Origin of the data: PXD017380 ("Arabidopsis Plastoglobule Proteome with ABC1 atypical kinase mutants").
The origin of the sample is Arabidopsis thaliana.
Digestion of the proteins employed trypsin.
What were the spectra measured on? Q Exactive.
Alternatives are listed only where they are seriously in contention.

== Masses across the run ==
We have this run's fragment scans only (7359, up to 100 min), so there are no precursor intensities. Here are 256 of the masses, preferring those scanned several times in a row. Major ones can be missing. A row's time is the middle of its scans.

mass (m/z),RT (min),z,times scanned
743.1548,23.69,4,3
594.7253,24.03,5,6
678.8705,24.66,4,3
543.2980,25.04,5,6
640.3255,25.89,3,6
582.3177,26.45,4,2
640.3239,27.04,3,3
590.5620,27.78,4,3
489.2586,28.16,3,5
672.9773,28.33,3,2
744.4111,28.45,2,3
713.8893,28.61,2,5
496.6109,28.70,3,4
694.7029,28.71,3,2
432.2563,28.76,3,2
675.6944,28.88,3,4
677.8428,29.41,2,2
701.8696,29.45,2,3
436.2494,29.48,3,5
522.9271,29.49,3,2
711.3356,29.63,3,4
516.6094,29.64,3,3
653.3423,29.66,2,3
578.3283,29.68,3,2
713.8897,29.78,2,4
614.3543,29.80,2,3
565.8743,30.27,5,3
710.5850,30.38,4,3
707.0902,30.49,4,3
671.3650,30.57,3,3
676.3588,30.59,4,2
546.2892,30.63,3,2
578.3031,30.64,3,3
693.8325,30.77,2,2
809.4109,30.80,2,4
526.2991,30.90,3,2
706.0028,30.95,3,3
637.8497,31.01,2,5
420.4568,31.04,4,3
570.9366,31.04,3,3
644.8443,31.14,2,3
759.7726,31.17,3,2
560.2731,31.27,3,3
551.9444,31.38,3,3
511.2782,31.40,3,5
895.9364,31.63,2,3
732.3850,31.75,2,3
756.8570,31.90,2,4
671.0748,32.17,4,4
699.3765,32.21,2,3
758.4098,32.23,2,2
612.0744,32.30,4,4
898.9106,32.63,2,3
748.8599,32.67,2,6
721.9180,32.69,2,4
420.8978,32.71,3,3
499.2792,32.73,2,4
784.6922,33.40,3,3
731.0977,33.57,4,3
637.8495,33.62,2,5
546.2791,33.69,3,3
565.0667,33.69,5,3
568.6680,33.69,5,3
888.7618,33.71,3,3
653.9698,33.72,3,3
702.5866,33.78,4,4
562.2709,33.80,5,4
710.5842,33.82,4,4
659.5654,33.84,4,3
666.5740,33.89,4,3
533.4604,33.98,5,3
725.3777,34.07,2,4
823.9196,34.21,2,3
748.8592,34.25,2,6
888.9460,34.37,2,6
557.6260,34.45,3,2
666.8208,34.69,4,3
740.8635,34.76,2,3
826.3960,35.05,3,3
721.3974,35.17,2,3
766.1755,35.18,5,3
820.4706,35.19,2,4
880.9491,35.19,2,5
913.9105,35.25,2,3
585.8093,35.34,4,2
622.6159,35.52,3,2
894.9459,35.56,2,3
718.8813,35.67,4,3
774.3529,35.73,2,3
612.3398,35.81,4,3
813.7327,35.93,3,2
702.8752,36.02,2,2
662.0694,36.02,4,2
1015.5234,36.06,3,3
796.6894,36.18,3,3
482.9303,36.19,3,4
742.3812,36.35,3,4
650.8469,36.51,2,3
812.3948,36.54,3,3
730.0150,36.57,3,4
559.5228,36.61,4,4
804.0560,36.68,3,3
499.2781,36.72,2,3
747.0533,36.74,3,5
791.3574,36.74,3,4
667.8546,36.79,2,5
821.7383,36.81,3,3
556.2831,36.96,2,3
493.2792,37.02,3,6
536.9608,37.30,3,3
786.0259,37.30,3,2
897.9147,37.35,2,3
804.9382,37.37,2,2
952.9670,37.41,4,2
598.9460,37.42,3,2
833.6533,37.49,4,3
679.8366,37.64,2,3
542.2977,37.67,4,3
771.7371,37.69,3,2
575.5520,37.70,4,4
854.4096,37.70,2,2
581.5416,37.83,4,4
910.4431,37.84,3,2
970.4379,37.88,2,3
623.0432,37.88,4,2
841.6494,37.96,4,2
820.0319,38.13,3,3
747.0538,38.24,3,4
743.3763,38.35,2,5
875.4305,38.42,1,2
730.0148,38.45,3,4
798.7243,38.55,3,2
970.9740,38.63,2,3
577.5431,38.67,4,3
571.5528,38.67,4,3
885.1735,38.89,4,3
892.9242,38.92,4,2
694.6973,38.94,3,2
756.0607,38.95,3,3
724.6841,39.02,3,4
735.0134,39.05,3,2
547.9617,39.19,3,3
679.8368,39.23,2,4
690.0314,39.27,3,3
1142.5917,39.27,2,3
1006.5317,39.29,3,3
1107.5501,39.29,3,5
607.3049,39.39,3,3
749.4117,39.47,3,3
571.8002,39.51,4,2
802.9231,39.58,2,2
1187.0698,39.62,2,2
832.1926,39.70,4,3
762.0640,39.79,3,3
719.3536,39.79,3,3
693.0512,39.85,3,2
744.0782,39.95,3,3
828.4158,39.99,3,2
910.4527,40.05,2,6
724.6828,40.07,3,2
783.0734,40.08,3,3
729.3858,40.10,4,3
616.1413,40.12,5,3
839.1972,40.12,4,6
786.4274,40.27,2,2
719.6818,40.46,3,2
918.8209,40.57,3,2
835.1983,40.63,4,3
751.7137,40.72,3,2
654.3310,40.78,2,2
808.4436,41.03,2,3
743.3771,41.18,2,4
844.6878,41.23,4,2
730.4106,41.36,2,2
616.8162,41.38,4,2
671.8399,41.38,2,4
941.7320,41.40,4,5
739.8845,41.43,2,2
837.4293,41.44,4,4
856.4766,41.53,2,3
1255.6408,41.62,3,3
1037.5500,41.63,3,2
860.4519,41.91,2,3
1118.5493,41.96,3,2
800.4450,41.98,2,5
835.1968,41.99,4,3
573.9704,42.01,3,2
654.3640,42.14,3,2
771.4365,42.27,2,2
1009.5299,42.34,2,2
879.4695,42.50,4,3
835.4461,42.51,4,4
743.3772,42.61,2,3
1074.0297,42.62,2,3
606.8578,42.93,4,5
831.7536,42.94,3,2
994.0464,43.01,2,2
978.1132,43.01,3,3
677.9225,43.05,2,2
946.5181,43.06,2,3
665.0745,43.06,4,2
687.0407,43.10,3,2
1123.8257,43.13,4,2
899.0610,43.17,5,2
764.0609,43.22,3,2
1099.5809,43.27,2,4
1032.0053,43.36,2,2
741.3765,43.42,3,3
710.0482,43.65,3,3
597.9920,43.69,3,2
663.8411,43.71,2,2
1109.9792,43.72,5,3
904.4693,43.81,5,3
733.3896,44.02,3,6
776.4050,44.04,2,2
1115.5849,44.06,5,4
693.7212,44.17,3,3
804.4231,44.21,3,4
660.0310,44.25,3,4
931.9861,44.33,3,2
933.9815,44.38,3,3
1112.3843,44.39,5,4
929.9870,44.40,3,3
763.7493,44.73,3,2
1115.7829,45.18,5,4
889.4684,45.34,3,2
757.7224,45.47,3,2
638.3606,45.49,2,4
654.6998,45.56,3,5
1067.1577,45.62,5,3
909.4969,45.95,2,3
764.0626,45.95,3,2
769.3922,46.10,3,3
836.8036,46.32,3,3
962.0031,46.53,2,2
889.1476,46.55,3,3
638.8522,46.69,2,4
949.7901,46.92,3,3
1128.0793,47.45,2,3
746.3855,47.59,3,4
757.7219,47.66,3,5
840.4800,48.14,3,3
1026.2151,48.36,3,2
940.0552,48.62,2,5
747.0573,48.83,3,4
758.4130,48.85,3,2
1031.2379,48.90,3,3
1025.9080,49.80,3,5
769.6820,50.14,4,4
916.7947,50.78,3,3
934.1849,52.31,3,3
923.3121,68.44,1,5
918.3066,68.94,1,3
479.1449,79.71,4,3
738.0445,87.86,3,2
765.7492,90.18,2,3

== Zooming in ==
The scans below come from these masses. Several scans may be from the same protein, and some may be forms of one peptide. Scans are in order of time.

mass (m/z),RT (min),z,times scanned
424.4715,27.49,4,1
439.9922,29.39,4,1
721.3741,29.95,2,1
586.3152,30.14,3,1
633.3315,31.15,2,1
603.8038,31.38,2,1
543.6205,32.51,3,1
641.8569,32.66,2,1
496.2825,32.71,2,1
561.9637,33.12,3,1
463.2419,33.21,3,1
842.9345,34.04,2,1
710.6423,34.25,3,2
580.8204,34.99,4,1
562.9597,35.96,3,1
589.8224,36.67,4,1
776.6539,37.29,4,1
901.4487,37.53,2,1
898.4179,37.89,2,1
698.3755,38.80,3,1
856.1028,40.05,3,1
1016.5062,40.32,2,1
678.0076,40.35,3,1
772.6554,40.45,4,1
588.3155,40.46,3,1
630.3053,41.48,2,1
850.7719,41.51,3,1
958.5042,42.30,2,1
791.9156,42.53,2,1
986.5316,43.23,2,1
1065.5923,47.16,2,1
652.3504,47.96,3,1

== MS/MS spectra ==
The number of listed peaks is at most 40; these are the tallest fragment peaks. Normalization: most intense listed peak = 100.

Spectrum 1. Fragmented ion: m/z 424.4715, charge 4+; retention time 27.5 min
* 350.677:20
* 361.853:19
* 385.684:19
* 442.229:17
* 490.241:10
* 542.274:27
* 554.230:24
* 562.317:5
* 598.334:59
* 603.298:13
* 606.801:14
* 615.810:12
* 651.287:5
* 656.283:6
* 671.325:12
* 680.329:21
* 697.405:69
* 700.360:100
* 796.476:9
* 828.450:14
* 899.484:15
Sequence: YKDM(+15.99)PFTVVGVHSAK [probable, 90%]
Ion assignments: 598.334 = y6 | 697.405 = y7 +V | 796.476 = y8 +V | 554.230 = b4 | 651.287 = b5 +P | 562.317 = y11-H2O++

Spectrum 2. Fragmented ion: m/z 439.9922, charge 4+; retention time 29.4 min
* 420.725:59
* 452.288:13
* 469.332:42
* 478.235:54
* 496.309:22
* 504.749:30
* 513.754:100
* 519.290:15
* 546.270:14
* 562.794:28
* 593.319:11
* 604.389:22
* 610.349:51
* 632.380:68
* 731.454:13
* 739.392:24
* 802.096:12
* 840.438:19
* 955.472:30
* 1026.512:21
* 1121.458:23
Sequence: KNLLYVADTENHALR [confident, 99%]
Ion assignments: 496.309 = y4 | 610.349 = y5 +N | 739.392 = y6 +E | 840.438 = y7 +T | 420.725 = y7++ | 955.472 = y8 +D | 478.235 = y8++ | 1026.512 = y9 +A | 513.754 = y9++ | 632.380 = b5 | 731.454 = b6 +V | 593.319 = y5-NH3 | 504.749 = y9-H2O++ | 452.288 = b4-NH3 | 604.389 = a5

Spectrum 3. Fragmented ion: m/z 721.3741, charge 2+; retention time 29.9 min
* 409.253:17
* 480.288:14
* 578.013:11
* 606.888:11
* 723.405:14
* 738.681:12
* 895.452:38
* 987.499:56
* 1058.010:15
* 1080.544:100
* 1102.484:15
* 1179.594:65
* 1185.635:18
Sequence: VYVGQGDSGVAYVK [probable, 85%]
Ion assignments: 480.288 = y4 | 723.405 = y7 +SGV | 895.452 = y9 +GD | 1080.544 = y11 +GQ | 1179.594 = y12 +V

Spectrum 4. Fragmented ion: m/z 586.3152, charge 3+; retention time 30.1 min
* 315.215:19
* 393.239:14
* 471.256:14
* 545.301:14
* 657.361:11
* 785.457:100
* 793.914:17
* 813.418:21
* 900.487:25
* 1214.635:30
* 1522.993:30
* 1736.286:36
Sequence: AVSWVNTVDPSTGKPAK [probable, 90%]
Ion assignments: 785.457 = y8 | 393.239 = y8++ | 900.487 = y9 +D | 1214.635 = y12 +NTV | 657.361 = y13++ +V | 793.914 = y15++ +SW | 471.256 = int. PSTGK

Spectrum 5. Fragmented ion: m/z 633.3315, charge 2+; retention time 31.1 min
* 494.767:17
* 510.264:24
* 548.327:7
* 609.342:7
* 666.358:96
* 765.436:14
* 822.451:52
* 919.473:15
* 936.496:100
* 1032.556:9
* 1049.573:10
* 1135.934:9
Sequence: DTINGVGVATYR [confident, 99%]
Ion assignments: 510.264 = y4 | 609.342 = y5 +V | 666.358 = y6 +G | 765.436 = y7 +V | 822.451 = y8 +G | 936.496 = y9 +N | 1049.573 = y10 +I | 919.473 = y9-NH3 | 1032.556 = y10-NH3

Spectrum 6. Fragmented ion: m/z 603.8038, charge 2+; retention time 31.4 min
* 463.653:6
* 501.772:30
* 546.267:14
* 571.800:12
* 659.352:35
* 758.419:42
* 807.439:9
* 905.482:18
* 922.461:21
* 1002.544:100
Sequence: GM(+15.99)PFVLNAGER [confident, 99%]
Ion assignments: 546.267 = y5 | 659.352 = y6 +L | 758.419 = y7 +V | 905.482 = y8 +F | 1002.544 = y9 +P | 501.772 = y9++ | 571.800 = precursor-CH4SO++

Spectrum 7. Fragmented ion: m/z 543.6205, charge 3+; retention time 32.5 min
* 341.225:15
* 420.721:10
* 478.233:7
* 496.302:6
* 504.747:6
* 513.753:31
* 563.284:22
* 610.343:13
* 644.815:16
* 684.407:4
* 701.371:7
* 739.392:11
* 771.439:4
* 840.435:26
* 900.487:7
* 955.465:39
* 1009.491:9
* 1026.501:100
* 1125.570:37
Against scan 2, the neutral mass is about 128.10 Da lighter. Recurring here: scan 2's y5, y6, y7, y7++, y8, y8++, y9 and y9++.
Sequence: NLLYVADTENHALR [confident, 99%]
Ion assignments: 496.302 = y4 | 610.343 = y5 +N | 739.392 = y6 +E | 840.435 = y7 +T | 420.721 = y7++ | 955.465 = y8 +D | 478.233 = y8++ | 1026.501 = y9 +A | 513.753 = y9++ | 1125.570 = y10 +V | 563.284 = y10++ | 644.815 = y11++ +Y | 504.747 = y9-H2O++

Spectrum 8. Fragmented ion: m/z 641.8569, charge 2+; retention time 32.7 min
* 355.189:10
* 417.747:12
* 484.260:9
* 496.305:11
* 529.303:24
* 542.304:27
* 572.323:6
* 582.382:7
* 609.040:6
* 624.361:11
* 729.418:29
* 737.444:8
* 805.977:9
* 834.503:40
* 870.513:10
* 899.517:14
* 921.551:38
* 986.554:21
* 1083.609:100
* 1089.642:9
Sequence: AQPSGISLGPDLK [probable, 90%]
Ion assignments: 529.303 = y5 | 729.418 = y7 +SL | 899.517 = y9 +GI | 986.554 = y10 +S | 1083.609 = y11 +P | 542.304 = y11++ | 624.361 = y6-H2O

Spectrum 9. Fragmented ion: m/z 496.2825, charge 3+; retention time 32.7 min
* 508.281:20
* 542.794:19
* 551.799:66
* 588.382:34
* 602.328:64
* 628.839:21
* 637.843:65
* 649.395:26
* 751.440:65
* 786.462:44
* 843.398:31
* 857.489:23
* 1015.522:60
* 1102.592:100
Sequence: IVATSGTAHFLELK [confident, 99%]
Ion assignments: 649.395 = y5 | 786.462 = y6 +H | 857.489 = y7 +A | 508.281 = y9++ +GT | 1102.592 = y10 +S | 551.799 = y10++ | 602.328 = y11++ +T | 637.843 = y12++ +A | 542.794 = y10-H2O++ | 628.839 = y12-H2O++

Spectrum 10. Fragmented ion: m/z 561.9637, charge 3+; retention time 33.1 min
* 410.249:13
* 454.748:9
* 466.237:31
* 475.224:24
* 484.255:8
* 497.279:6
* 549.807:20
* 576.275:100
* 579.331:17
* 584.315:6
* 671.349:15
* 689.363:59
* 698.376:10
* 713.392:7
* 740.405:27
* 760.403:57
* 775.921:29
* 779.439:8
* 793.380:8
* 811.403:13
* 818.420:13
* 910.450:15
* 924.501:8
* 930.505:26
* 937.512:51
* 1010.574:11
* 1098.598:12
Sequence: GAQLSEPAGLAITENGR [probable, 90%]
Ion assignments: 475.224 = y4 | 576.275 = y5 +T | 689.363 = y6 +I | 760.403 = y7 +A | 930.505 = y9 +GL | 1098.598 = y11 +PA | 549.807 = y11++ | 811.403 = b9 | 924.501 = b10 +L | 671.349 = y6-H2O | 793.380 = b9-H2O

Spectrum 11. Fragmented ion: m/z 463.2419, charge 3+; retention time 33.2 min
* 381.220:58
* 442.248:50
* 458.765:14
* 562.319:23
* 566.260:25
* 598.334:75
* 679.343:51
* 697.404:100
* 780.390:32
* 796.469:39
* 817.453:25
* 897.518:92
Relative to scan 1, this peptide measures about 307.15 Da lighter. The peaks in common include scan 1's y6, y7 and y8.
Sequence: DMPFTVVGVHSAK [probable, 90%]
Ion assignments: 442.248 = y4 | 598.334 = y6 +GV | 697.404 = y7 +V | 796.469 = y8 +V | 897.518 = y9 +T | 381.220 = y11+++ +PF | 562.319 = y11-H2O++

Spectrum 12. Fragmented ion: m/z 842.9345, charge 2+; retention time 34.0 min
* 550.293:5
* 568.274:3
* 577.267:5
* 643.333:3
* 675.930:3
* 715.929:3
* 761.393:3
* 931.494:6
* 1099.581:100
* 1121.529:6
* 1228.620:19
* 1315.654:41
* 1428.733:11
Compared with scan 10, the neutral mass is about 0.99 Da heavier. Moved by the same mass, divided by the ion's charge: that scan's y5 to 577.267, y7 to 761.393, y9 to 931.494, y11 to 1099.581, y11++ to 550.293.
Sequence: GAQLSEPAGLAITEN(+0.98)GR [probable, 85%]
Ion assignments: 577.267 = y5 | 761.393 = y7 +AI | 931.494 = y9 +GL | 1099.581 = y11 +PA | 550.293 = y11++ | 1228.620 = y12 +E | 1315.654 = y13 +S | 1428.733 = y14 +L | 568.274 = b6-H2O

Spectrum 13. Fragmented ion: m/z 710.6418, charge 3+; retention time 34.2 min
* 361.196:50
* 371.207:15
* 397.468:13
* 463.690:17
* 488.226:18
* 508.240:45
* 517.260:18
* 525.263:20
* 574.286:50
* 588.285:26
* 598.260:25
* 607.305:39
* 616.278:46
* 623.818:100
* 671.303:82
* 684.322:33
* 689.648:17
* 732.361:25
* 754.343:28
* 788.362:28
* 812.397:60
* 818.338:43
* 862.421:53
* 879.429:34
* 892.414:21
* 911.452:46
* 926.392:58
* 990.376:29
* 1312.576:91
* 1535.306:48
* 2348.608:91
Sequence: YDISHPVVNDGDM(+15.99)YM(+15.99)WR [confident, 99%]
Ion assignments: 361.196 = y2 +WR | 508.240 = y3 +M(+15.99) | 671.303 = y4 +Y | 818.338 = y5 +M(+15.99) | 990.376 = y7 +GD | 616.278 = b5 | 812.397 = b7 +PV | 911.452 = b8 +V | 1312.576 = b12 | 607.305 = y4-CH4SO | 926.392 = y7-CH4SO | 598.260 = b5-H2O

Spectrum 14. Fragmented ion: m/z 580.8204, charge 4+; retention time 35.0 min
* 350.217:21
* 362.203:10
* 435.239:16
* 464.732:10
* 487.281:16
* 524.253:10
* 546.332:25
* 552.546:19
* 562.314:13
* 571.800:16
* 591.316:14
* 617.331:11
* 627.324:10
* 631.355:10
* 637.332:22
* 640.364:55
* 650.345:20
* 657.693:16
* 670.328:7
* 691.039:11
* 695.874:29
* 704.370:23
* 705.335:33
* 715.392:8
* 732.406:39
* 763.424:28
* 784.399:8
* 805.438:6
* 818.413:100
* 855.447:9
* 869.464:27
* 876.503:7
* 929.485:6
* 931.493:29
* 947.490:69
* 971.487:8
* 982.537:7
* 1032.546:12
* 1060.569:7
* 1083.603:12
Sequence: IHVATDFKEPVTLHWALSQK [confident, 99%]
Ion assignments: 362.203 = y3 +SQK | 546.332 = y5 +AL | 732.406 = y6 +W | 869.464 = y7 +H | 435.239 = y7++ | 982.537 = y8 +L | 1083.603 = y9 +T | 640.364 = y11++ +PV | 657.693 = y17+++ | 552.546 = y19++++ +HV | 350.217 = b3 +IHV | 637.332 = b6 +ATD | 784.399 = b7 +F | 631.355 = y11-H2O++ | 695.874 = y12-H2O++

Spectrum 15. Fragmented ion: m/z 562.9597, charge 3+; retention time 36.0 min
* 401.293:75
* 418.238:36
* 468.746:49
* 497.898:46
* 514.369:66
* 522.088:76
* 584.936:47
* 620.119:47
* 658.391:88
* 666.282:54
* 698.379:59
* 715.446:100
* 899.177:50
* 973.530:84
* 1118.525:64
Sequence: LVAGDEEEESNLLLR [probable, 90%]
Ion assignments: 401.293 = y3 +LLR | 514.369 = y4 +L | 715.446 = y6 +SN | 973.530 = y8 +EE

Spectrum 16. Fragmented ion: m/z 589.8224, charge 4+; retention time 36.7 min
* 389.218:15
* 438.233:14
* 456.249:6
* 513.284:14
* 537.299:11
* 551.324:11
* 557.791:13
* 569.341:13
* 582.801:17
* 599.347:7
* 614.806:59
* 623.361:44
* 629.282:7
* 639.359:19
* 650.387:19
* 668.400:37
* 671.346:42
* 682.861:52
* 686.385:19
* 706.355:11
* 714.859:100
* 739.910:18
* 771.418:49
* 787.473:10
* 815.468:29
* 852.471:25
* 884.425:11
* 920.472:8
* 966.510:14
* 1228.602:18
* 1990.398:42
Sequence: LPLSGTVFLSLNDM(+15.99)TKPHLEK [probable, 90%]
Ion assignments: 623.361 = y5 | 557.791 = y9++ | 1228.602 = y10 +N | 614.806 = y10++ | 671.346 = y11++ +L | 714.859 = y12++ +S | 668.400 = b7 | 815.468 = b8 +F | 582.801 = y10-CH4SO++ | 682.861 = y12-CH4SO++ | 706.355 = y12-NH3++ | 551.324 = b6-H2O | 650.387 = b7-H2O | 787.473 = a8 | 456.249 = int. PLSGT

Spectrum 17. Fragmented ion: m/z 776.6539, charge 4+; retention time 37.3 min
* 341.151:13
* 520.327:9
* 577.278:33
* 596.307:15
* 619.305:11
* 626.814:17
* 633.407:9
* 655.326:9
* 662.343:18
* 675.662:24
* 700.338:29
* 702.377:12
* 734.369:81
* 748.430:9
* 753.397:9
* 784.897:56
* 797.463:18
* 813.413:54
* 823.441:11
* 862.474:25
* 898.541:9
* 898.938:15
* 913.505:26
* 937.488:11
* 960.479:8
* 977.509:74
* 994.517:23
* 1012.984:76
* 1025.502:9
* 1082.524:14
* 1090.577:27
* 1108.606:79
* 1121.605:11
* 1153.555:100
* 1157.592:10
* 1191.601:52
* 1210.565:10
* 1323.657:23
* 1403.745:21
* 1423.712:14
Sequence: VRGEEEIPDGAVAVLTPDM(+15.99)PDVLSHVSVR [probable, 90%]
Ion assignments: 797.463 = y7 | 1108.606 = y10 +PDV | 734.369 = y13++ +PDM(+15.99) | 784.897 = y14++ +T | 700.338 = b6 | 813.413 = b7 +I | 1025.502 = b9 +PD | 1082.524 = b10 +G | 1153.555 = b11 +A | 577.278 = b11++ | 626.814 = b12++ +V | 1323.657 = b13 +A | 662.343 = b13++

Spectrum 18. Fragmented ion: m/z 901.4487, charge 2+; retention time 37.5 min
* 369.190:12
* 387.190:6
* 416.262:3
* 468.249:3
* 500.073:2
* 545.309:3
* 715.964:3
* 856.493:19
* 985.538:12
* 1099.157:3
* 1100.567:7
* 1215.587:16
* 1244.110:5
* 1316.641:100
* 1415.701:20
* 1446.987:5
Sequence: DGTLVTDDEPTLEQLR [confident, 99%]
Ion assignments: 416.262 = y3 +QLR | 545.309 = y4 +E | 856.493 = y7 +PTL | 985.538 = y8 +E | 1100.567 = y9 +D | 1215.587 = y10 +D | 1316.641 = y11 +T | 1415.701 = y12 +V | 387.190 = b4 | 468.249 = b5-H2O

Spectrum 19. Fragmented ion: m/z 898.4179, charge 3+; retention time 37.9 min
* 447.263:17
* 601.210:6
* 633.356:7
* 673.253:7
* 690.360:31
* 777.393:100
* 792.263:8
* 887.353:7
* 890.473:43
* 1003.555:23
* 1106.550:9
Sequence: (+42.01)-MEEERNNPHHSTADLLSWSEIR [possible, 60%]
Ion assignments: 690.360 = y5 | 777.393 = y6 +S | 890.473 = y7 +L | 1003.555 = y8 +L

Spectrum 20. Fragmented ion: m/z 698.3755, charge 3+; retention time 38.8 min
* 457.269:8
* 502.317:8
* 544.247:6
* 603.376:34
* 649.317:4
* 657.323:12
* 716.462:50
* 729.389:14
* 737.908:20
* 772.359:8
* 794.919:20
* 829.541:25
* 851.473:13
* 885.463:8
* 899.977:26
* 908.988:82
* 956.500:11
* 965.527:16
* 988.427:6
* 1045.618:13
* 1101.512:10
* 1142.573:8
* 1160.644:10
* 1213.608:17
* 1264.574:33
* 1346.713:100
Sequence: YIDLNKGEDSEILTLELK [confident, 99%]
Ion assignments: 603.376 = y5 | 716.462 = y6 +L | 829.541 = y7 +I | 1045.618 = y9 +SE | 1160.644 = y10 +D | 1346.713 = y12 +GE | 737.908 = y13++ +K | 794.919 = y14++ +N | 851.473 = y15++ +L | 908.988 = y16++ +D | 965.527 = y17++ +I | 1264.574 = b11 | 899.977 = y16-H2O++ | 729.389 = b6-H2O | 457.269 = int. EILT

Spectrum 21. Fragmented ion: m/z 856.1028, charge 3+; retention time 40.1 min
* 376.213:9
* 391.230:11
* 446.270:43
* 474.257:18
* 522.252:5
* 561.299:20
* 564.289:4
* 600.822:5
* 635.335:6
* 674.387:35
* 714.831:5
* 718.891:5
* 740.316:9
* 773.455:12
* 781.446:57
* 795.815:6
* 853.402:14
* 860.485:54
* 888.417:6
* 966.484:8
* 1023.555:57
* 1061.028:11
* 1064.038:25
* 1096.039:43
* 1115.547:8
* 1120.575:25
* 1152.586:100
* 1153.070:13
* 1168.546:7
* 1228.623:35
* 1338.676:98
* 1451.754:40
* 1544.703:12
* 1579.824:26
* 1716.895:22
Sequence: VYIAM(+15.99)AGQHQIWEYSVLDGITR [confident, 99%]
Ion assignments: 446.270 = y4 | 561.299 = y5 +D | 674.387 = y6 +L | 773.455 = y7 +V | 860.485 = y8 +S | 1023.555 = y9 +Y | 1152.586 = y10 +E | 1338.676 = y11 +W | 1451.754 = y12 +I | 1579.824 = y13 +Q | 1716.895 = y14 +H | 1096.039 = y19++ | 1115.547 = b10 | 1228.623 = b11 +I | 1061.028 = b18++ | 1064.038 = y19-CH4SO++ | 888.417 = b15-H2O++

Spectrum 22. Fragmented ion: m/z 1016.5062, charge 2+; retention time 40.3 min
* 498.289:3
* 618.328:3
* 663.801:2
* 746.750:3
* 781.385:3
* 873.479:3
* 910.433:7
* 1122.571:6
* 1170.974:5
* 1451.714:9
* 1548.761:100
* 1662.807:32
Sequence: GNVVNPDDVVLEYGADSLR [probable, 90%]
Ion assignments: 618.328 = y6 | 781.385 = y7 +Y | 1451.714 = y13 | 1548.761 = y14 +P | 1662.807 = y15 +N | 910.433 = b9 | 1122.571 = b11 +VL

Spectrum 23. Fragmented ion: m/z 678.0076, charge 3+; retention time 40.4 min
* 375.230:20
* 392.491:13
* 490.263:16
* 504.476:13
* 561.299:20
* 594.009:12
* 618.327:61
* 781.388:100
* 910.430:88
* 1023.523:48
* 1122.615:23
The same neutral mass as scan 22, in a different charge state and at about the same time. The peaks in common include that scan's b9, y6 and y7.
Sequence: GNVVNPDDVVLEYGADSLR [probable, 90%]
Ion assignments: 375.230 = y3 +SLR | 490.263 = y4 +D | 561.299 = y5 +A | 618.327 = y6 +G | 781.388 = y7 +Y | 1023.523 = y9 +LE | 910.430 = b9

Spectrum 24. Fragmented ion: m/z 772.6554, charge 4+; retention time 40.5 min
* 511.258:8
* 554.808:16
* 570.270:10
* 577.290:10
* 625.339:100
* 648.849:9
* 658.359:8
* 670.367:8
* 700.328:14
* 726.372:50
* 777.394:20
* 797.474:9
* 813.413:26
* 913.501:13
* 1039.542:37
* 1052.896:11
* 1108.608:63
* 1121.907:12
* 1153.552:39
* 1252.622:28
Relative to scan 17, this peptide measures about 15.99 Da lighter. Shared peaks include scan 17's b6, b7, b11 and y10. Shifted by that mass, divided by the ion's charge: that scan's y13++ to 726.372.
Sequence: VRGEEEIPDGAVAVLTPDMPDVLSHVSVR [probable, 90%]
Ion assignments: 1108.608 = y10 | 554.808 = y10++ | 726.372 = y13++ +PDM | 700.328 = b6 | 813.413 = b7 +I | 1153.552 = b11 | 1252.622 = b12 +V

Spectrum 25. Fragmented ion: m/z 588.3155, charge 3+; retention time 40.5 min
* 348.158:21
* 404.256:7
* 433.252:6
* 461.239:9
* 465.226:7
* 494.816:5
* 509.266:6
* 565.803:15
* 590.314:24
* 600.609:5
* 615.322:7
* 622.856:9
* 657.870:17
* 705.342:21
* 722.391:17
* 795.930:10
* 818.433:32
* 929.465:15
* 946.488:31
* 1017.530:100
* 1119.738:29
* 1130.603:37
Sequence: ATFEALIAQLDGEKEK [confident, 99%]
Ion assignments: 404.256 = y3 +KEK | 590.314 = y5 +GE | 705.342 = y6 +D | 818.433 = y7 +L | 946.488 = y8 +Q | 1017.530 = y9 +A | 509.266 = y9++ | 1130.603 = y10 +I | 565.803 = y10++ | 657.870 = y12++ +AL | 722.391 = y13++ +E | 795.930 = y14++ +F | 929.465 = y8-NH3 | 465.226 = y8-NH3++ | 615.322 = b6-H2O | 348.158 = int. FEA | 461.239 = int. FEAL

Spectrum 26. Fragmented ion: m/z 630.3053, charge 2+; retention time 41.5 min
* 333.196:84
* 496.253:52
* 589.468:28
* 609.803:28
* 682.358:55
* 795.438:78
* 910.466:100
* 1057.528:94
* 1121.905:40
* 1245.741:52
Sequence: SDFDLSVYWK [confident, 99%]
Ion assignments: 333.196 = y2 +WK | 496.253 = y3 +Y | 682.358 = y5 +SV | 795.438 = y6 +L | 910.466 = y7 +D | 1057.528 = y8 +F

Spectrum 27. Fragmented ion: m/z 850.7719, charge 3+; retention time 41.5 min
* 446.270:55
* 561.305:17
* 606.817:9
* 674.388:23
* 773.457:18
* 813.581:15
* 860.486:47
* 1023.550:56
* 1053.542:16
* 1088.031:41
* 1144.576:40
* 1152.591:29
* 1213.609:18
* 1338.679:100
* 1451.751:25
Against scan 21, the neutral mass is about 15.99 Da lighter. Shared peaks include that scan's y5, y6, y7, y8, y9, y10, y11 and y12. Shifted by that mass, divided by the ion's charge: that scan's y19++ to 1088.031.
Sequence: VYIAMAGQHQIWEYSVLDGITR [confident, 99%]
Ion assignments: 446.270 = y4 | 561.305 = y5 +D | 674.388 = y6 +L | 773.457 = y7 +V | 860.486 = y8 +S | 1023.550 = y9 +Y | 1152.591 = y10 +E | 1338.679 = y11 +W | 1451.751 = y12 +I | 1088.031 = y19++ | 1144.576 = y20++ +I | 606.817 = b11++

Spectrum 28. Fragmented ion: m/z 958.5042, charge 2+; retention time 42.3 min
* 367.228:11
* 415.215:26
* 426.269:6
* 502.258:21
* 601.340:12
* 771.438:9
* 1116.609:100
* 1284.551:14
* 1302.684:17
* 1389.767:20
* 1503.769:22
Sequence: ELGINSWPTFAVVSPNGK [probable, 90%]
Ion assignments: 502.258 = y5 | 601.340 = y6 +V | 771.438 = y8 +AV | 1116.609 = y11 +PTF | 1302.684 = y12 +W | 1503.769 = y14 +NS

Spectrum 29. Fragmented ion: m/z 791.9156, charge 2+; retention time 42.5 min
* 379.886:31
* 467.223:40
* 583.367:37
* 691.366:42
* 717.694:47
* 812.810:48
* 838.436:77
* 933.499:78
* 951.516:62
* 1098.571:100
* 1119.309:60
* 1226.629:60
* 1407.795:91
Sequence: ENIQFIFSTALDGK [probable, 90%]
Ion assignments: 691.366 = y7 | 838.436 = y8 +F | 951.516 = y9 +I | 1098.571 = y10 +F | 1226.629 = y11 +Q | 933.499 = y9-H2O | 467.223 = b4-H2O

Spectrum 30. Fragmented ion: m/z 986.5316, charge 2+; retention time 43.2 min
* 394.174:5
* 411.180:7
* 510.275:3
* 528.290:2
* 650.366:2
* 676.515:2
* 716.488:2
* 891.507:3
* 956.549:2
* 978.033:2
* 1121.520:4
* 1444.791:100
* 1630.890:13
Sequence: QNVSVPEDLVQIQAYLR [probable, 90%]
Ion assignments: 650.366 = y5 | 891.507 = y7 +QI | 1444.791 = y12 | 1630.890 = y14 +SV | 510.275 = b5-H2O | 978.033 = precursor-NH3++

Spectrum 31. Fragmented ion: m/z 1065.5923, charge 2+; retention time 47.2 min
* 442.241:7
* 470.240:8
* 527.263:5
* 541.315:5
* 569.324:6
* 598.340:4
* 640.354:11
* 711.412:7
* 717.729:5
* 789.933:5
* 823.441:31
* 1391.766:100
Sequence: VPSWVGIPTSVALPFGVFEK [possible, 60%]
Ion assignments: 823.441 = y7 | 1391.766 = y13 | 470.240 = b4 | 527.263 = int. PSWVG

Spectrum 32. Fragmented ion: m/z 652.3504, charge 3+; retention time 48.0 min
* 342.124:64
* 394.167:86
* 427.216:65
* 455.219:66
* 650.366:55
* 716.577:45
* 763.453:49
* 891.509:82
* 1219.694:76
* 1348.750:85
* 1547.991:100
Sequence: (-17.03)-QNVSVPEDLVQIQAYLR [possible, 60%]
Ion assignments: 650.366 = y5 | 763.453 = y6 +I | 891.509 = y7 +Q | 394.167 = b4-H2O

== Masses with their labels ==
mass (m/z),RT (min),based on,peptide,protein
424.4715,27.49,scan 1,YKDM(+15.99)PFTVVGVHSAK,SOQ1
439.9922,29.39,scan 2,KNLLYVADTENHALR,SOQ1
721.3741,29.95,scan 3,VYVGQGDSGVAYVK,-
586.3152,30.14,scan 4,AVSWVNTVDPSTGKPAK,EMB2369
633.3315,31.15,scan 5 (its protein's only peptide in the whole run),DTINGVGVATYR,At5g64030 (rests on one peptide)
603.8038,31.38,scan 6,GM(+15.99)PFVLNAGER,GWD1
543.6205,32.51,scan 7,NLLYVADTENHALR,SOQ1
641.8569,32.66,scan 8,AQPSGISLGPDLK,SOQ1
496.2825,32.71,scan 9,IVATSGTAHFLELK,CARB
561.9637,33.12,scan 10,GAQLSEPAGLAITENGR,SOQ1
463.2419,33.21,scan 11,DMPFTVVGVHSAK,SOQ1
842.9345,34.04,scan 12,GAQLSEPAGLAITEN(+0.98)GR,SOQ1
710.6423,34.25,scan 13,YDISHPVVNDGDM(+15.99)YM(+15.99)WR,SOQ1
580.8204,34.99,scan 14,IHVATDFKEPVTLHWALSQK,GWD1
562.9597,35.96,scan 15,LVAGDEEEESNLLLR,Non-lysosomal glucosylceramidase (A0A5S9XRL0)
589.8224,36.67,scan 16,LPLSGTVFLSLNDM(+15.99)TKPHLEK,CARB
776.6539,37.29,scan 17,VRGEEEIPDGAVAVLTPDM(+15.99)PDVLSHVSVR,GWD1
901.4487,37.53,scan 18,DGTLVTDDEPTLEQLR,EMB2369
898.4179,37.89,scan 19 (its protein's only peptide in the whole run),(+42.01)-MEEERNNPHHSTADLLSWSEIR (uncertain),"hypothetical protein (A0A178VSH9), if the peptide is right (rests on one peptide)"
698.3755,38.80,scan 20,YIDLNKGEDSEILTLELK,SOQ1
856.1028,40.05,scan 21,VYIAM(+15.99)AGQHQIWEYSVLDGITR,SOQ1
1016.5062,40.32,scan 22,GNVVNPDDVVLEYGADSLR,EMB2369
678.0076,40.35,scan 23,GNVVNPDDVVLEYGADSLR,EMB2369
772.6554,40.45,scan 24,VRGEEEIPDGAVAVLTPDMPDVLSHVSVR,GWD1
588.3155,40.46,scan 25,ATFEALIAQLDGEKEK,FTSH12
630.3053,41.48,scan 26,SDFDLSVYWK,GWD1
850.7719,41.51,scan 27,VYIAMAGQHQIWEYSVLDGITR,SOQ1
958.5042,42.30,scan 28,ELGINSWPTFAVVSPNGK,SOQ1
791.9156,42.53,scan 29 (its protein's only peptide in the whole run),ENIQFIFSTALDGK,TPL (or a close relative) (rests on one peptide)
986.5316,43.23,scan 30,QNVSVPEDLVQIQAYLR,GWD1
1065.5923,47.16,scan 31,VPSWVGIPTSVALPFGVFEK (uncertain),"GWD1, if the peptide is right"
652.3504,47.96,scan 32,(-17.03)-QNVSVPEDLVQIQAYLR (uncertain),"GWD1, if the peptide is right"

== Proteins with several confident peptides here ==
- Scans 1, 2, 7, 8, 10, 11, 12, 13, 20, 21, 27 and 28: 10 peptides of Protein SUPPRESSOR OF QUENCHING 1, chloroplastic (SOQ1, Q8VZ10). These scans cover residues 448-462, 479-513, 634-648, 696-717, 739-751, 854-870 and 883-900 of its 1055 residues.
- Scans 4, 18, 22 and 23: 3 peptides of Leucine--tRNA ligase, chloroplastic/mitochondrial (EMB2369, Q9XEA0). These scans cover residues 568-584, 736-754 and 800-815 of its 973 residues.
- Scans 6, 14, 17, 24, 26 and 30: 5 peptides of Alpha-glucan water dikinase 1, chloroplastic (GWD1, Q9SAC6). These scans cover residues 207-223, 382-401, 453-463, 652-661 and 980-1008 of its 1399 residues. Scans 31 and 32 may belong here too.
- Scans 9 and 16: 2 peptides of Carbamoyl phosphate synthase arginine-specific large chain, chloroplastic (CARB, Q42601). These scans cover residues 1044-1064 and 1076-1089 of its 1187 residues.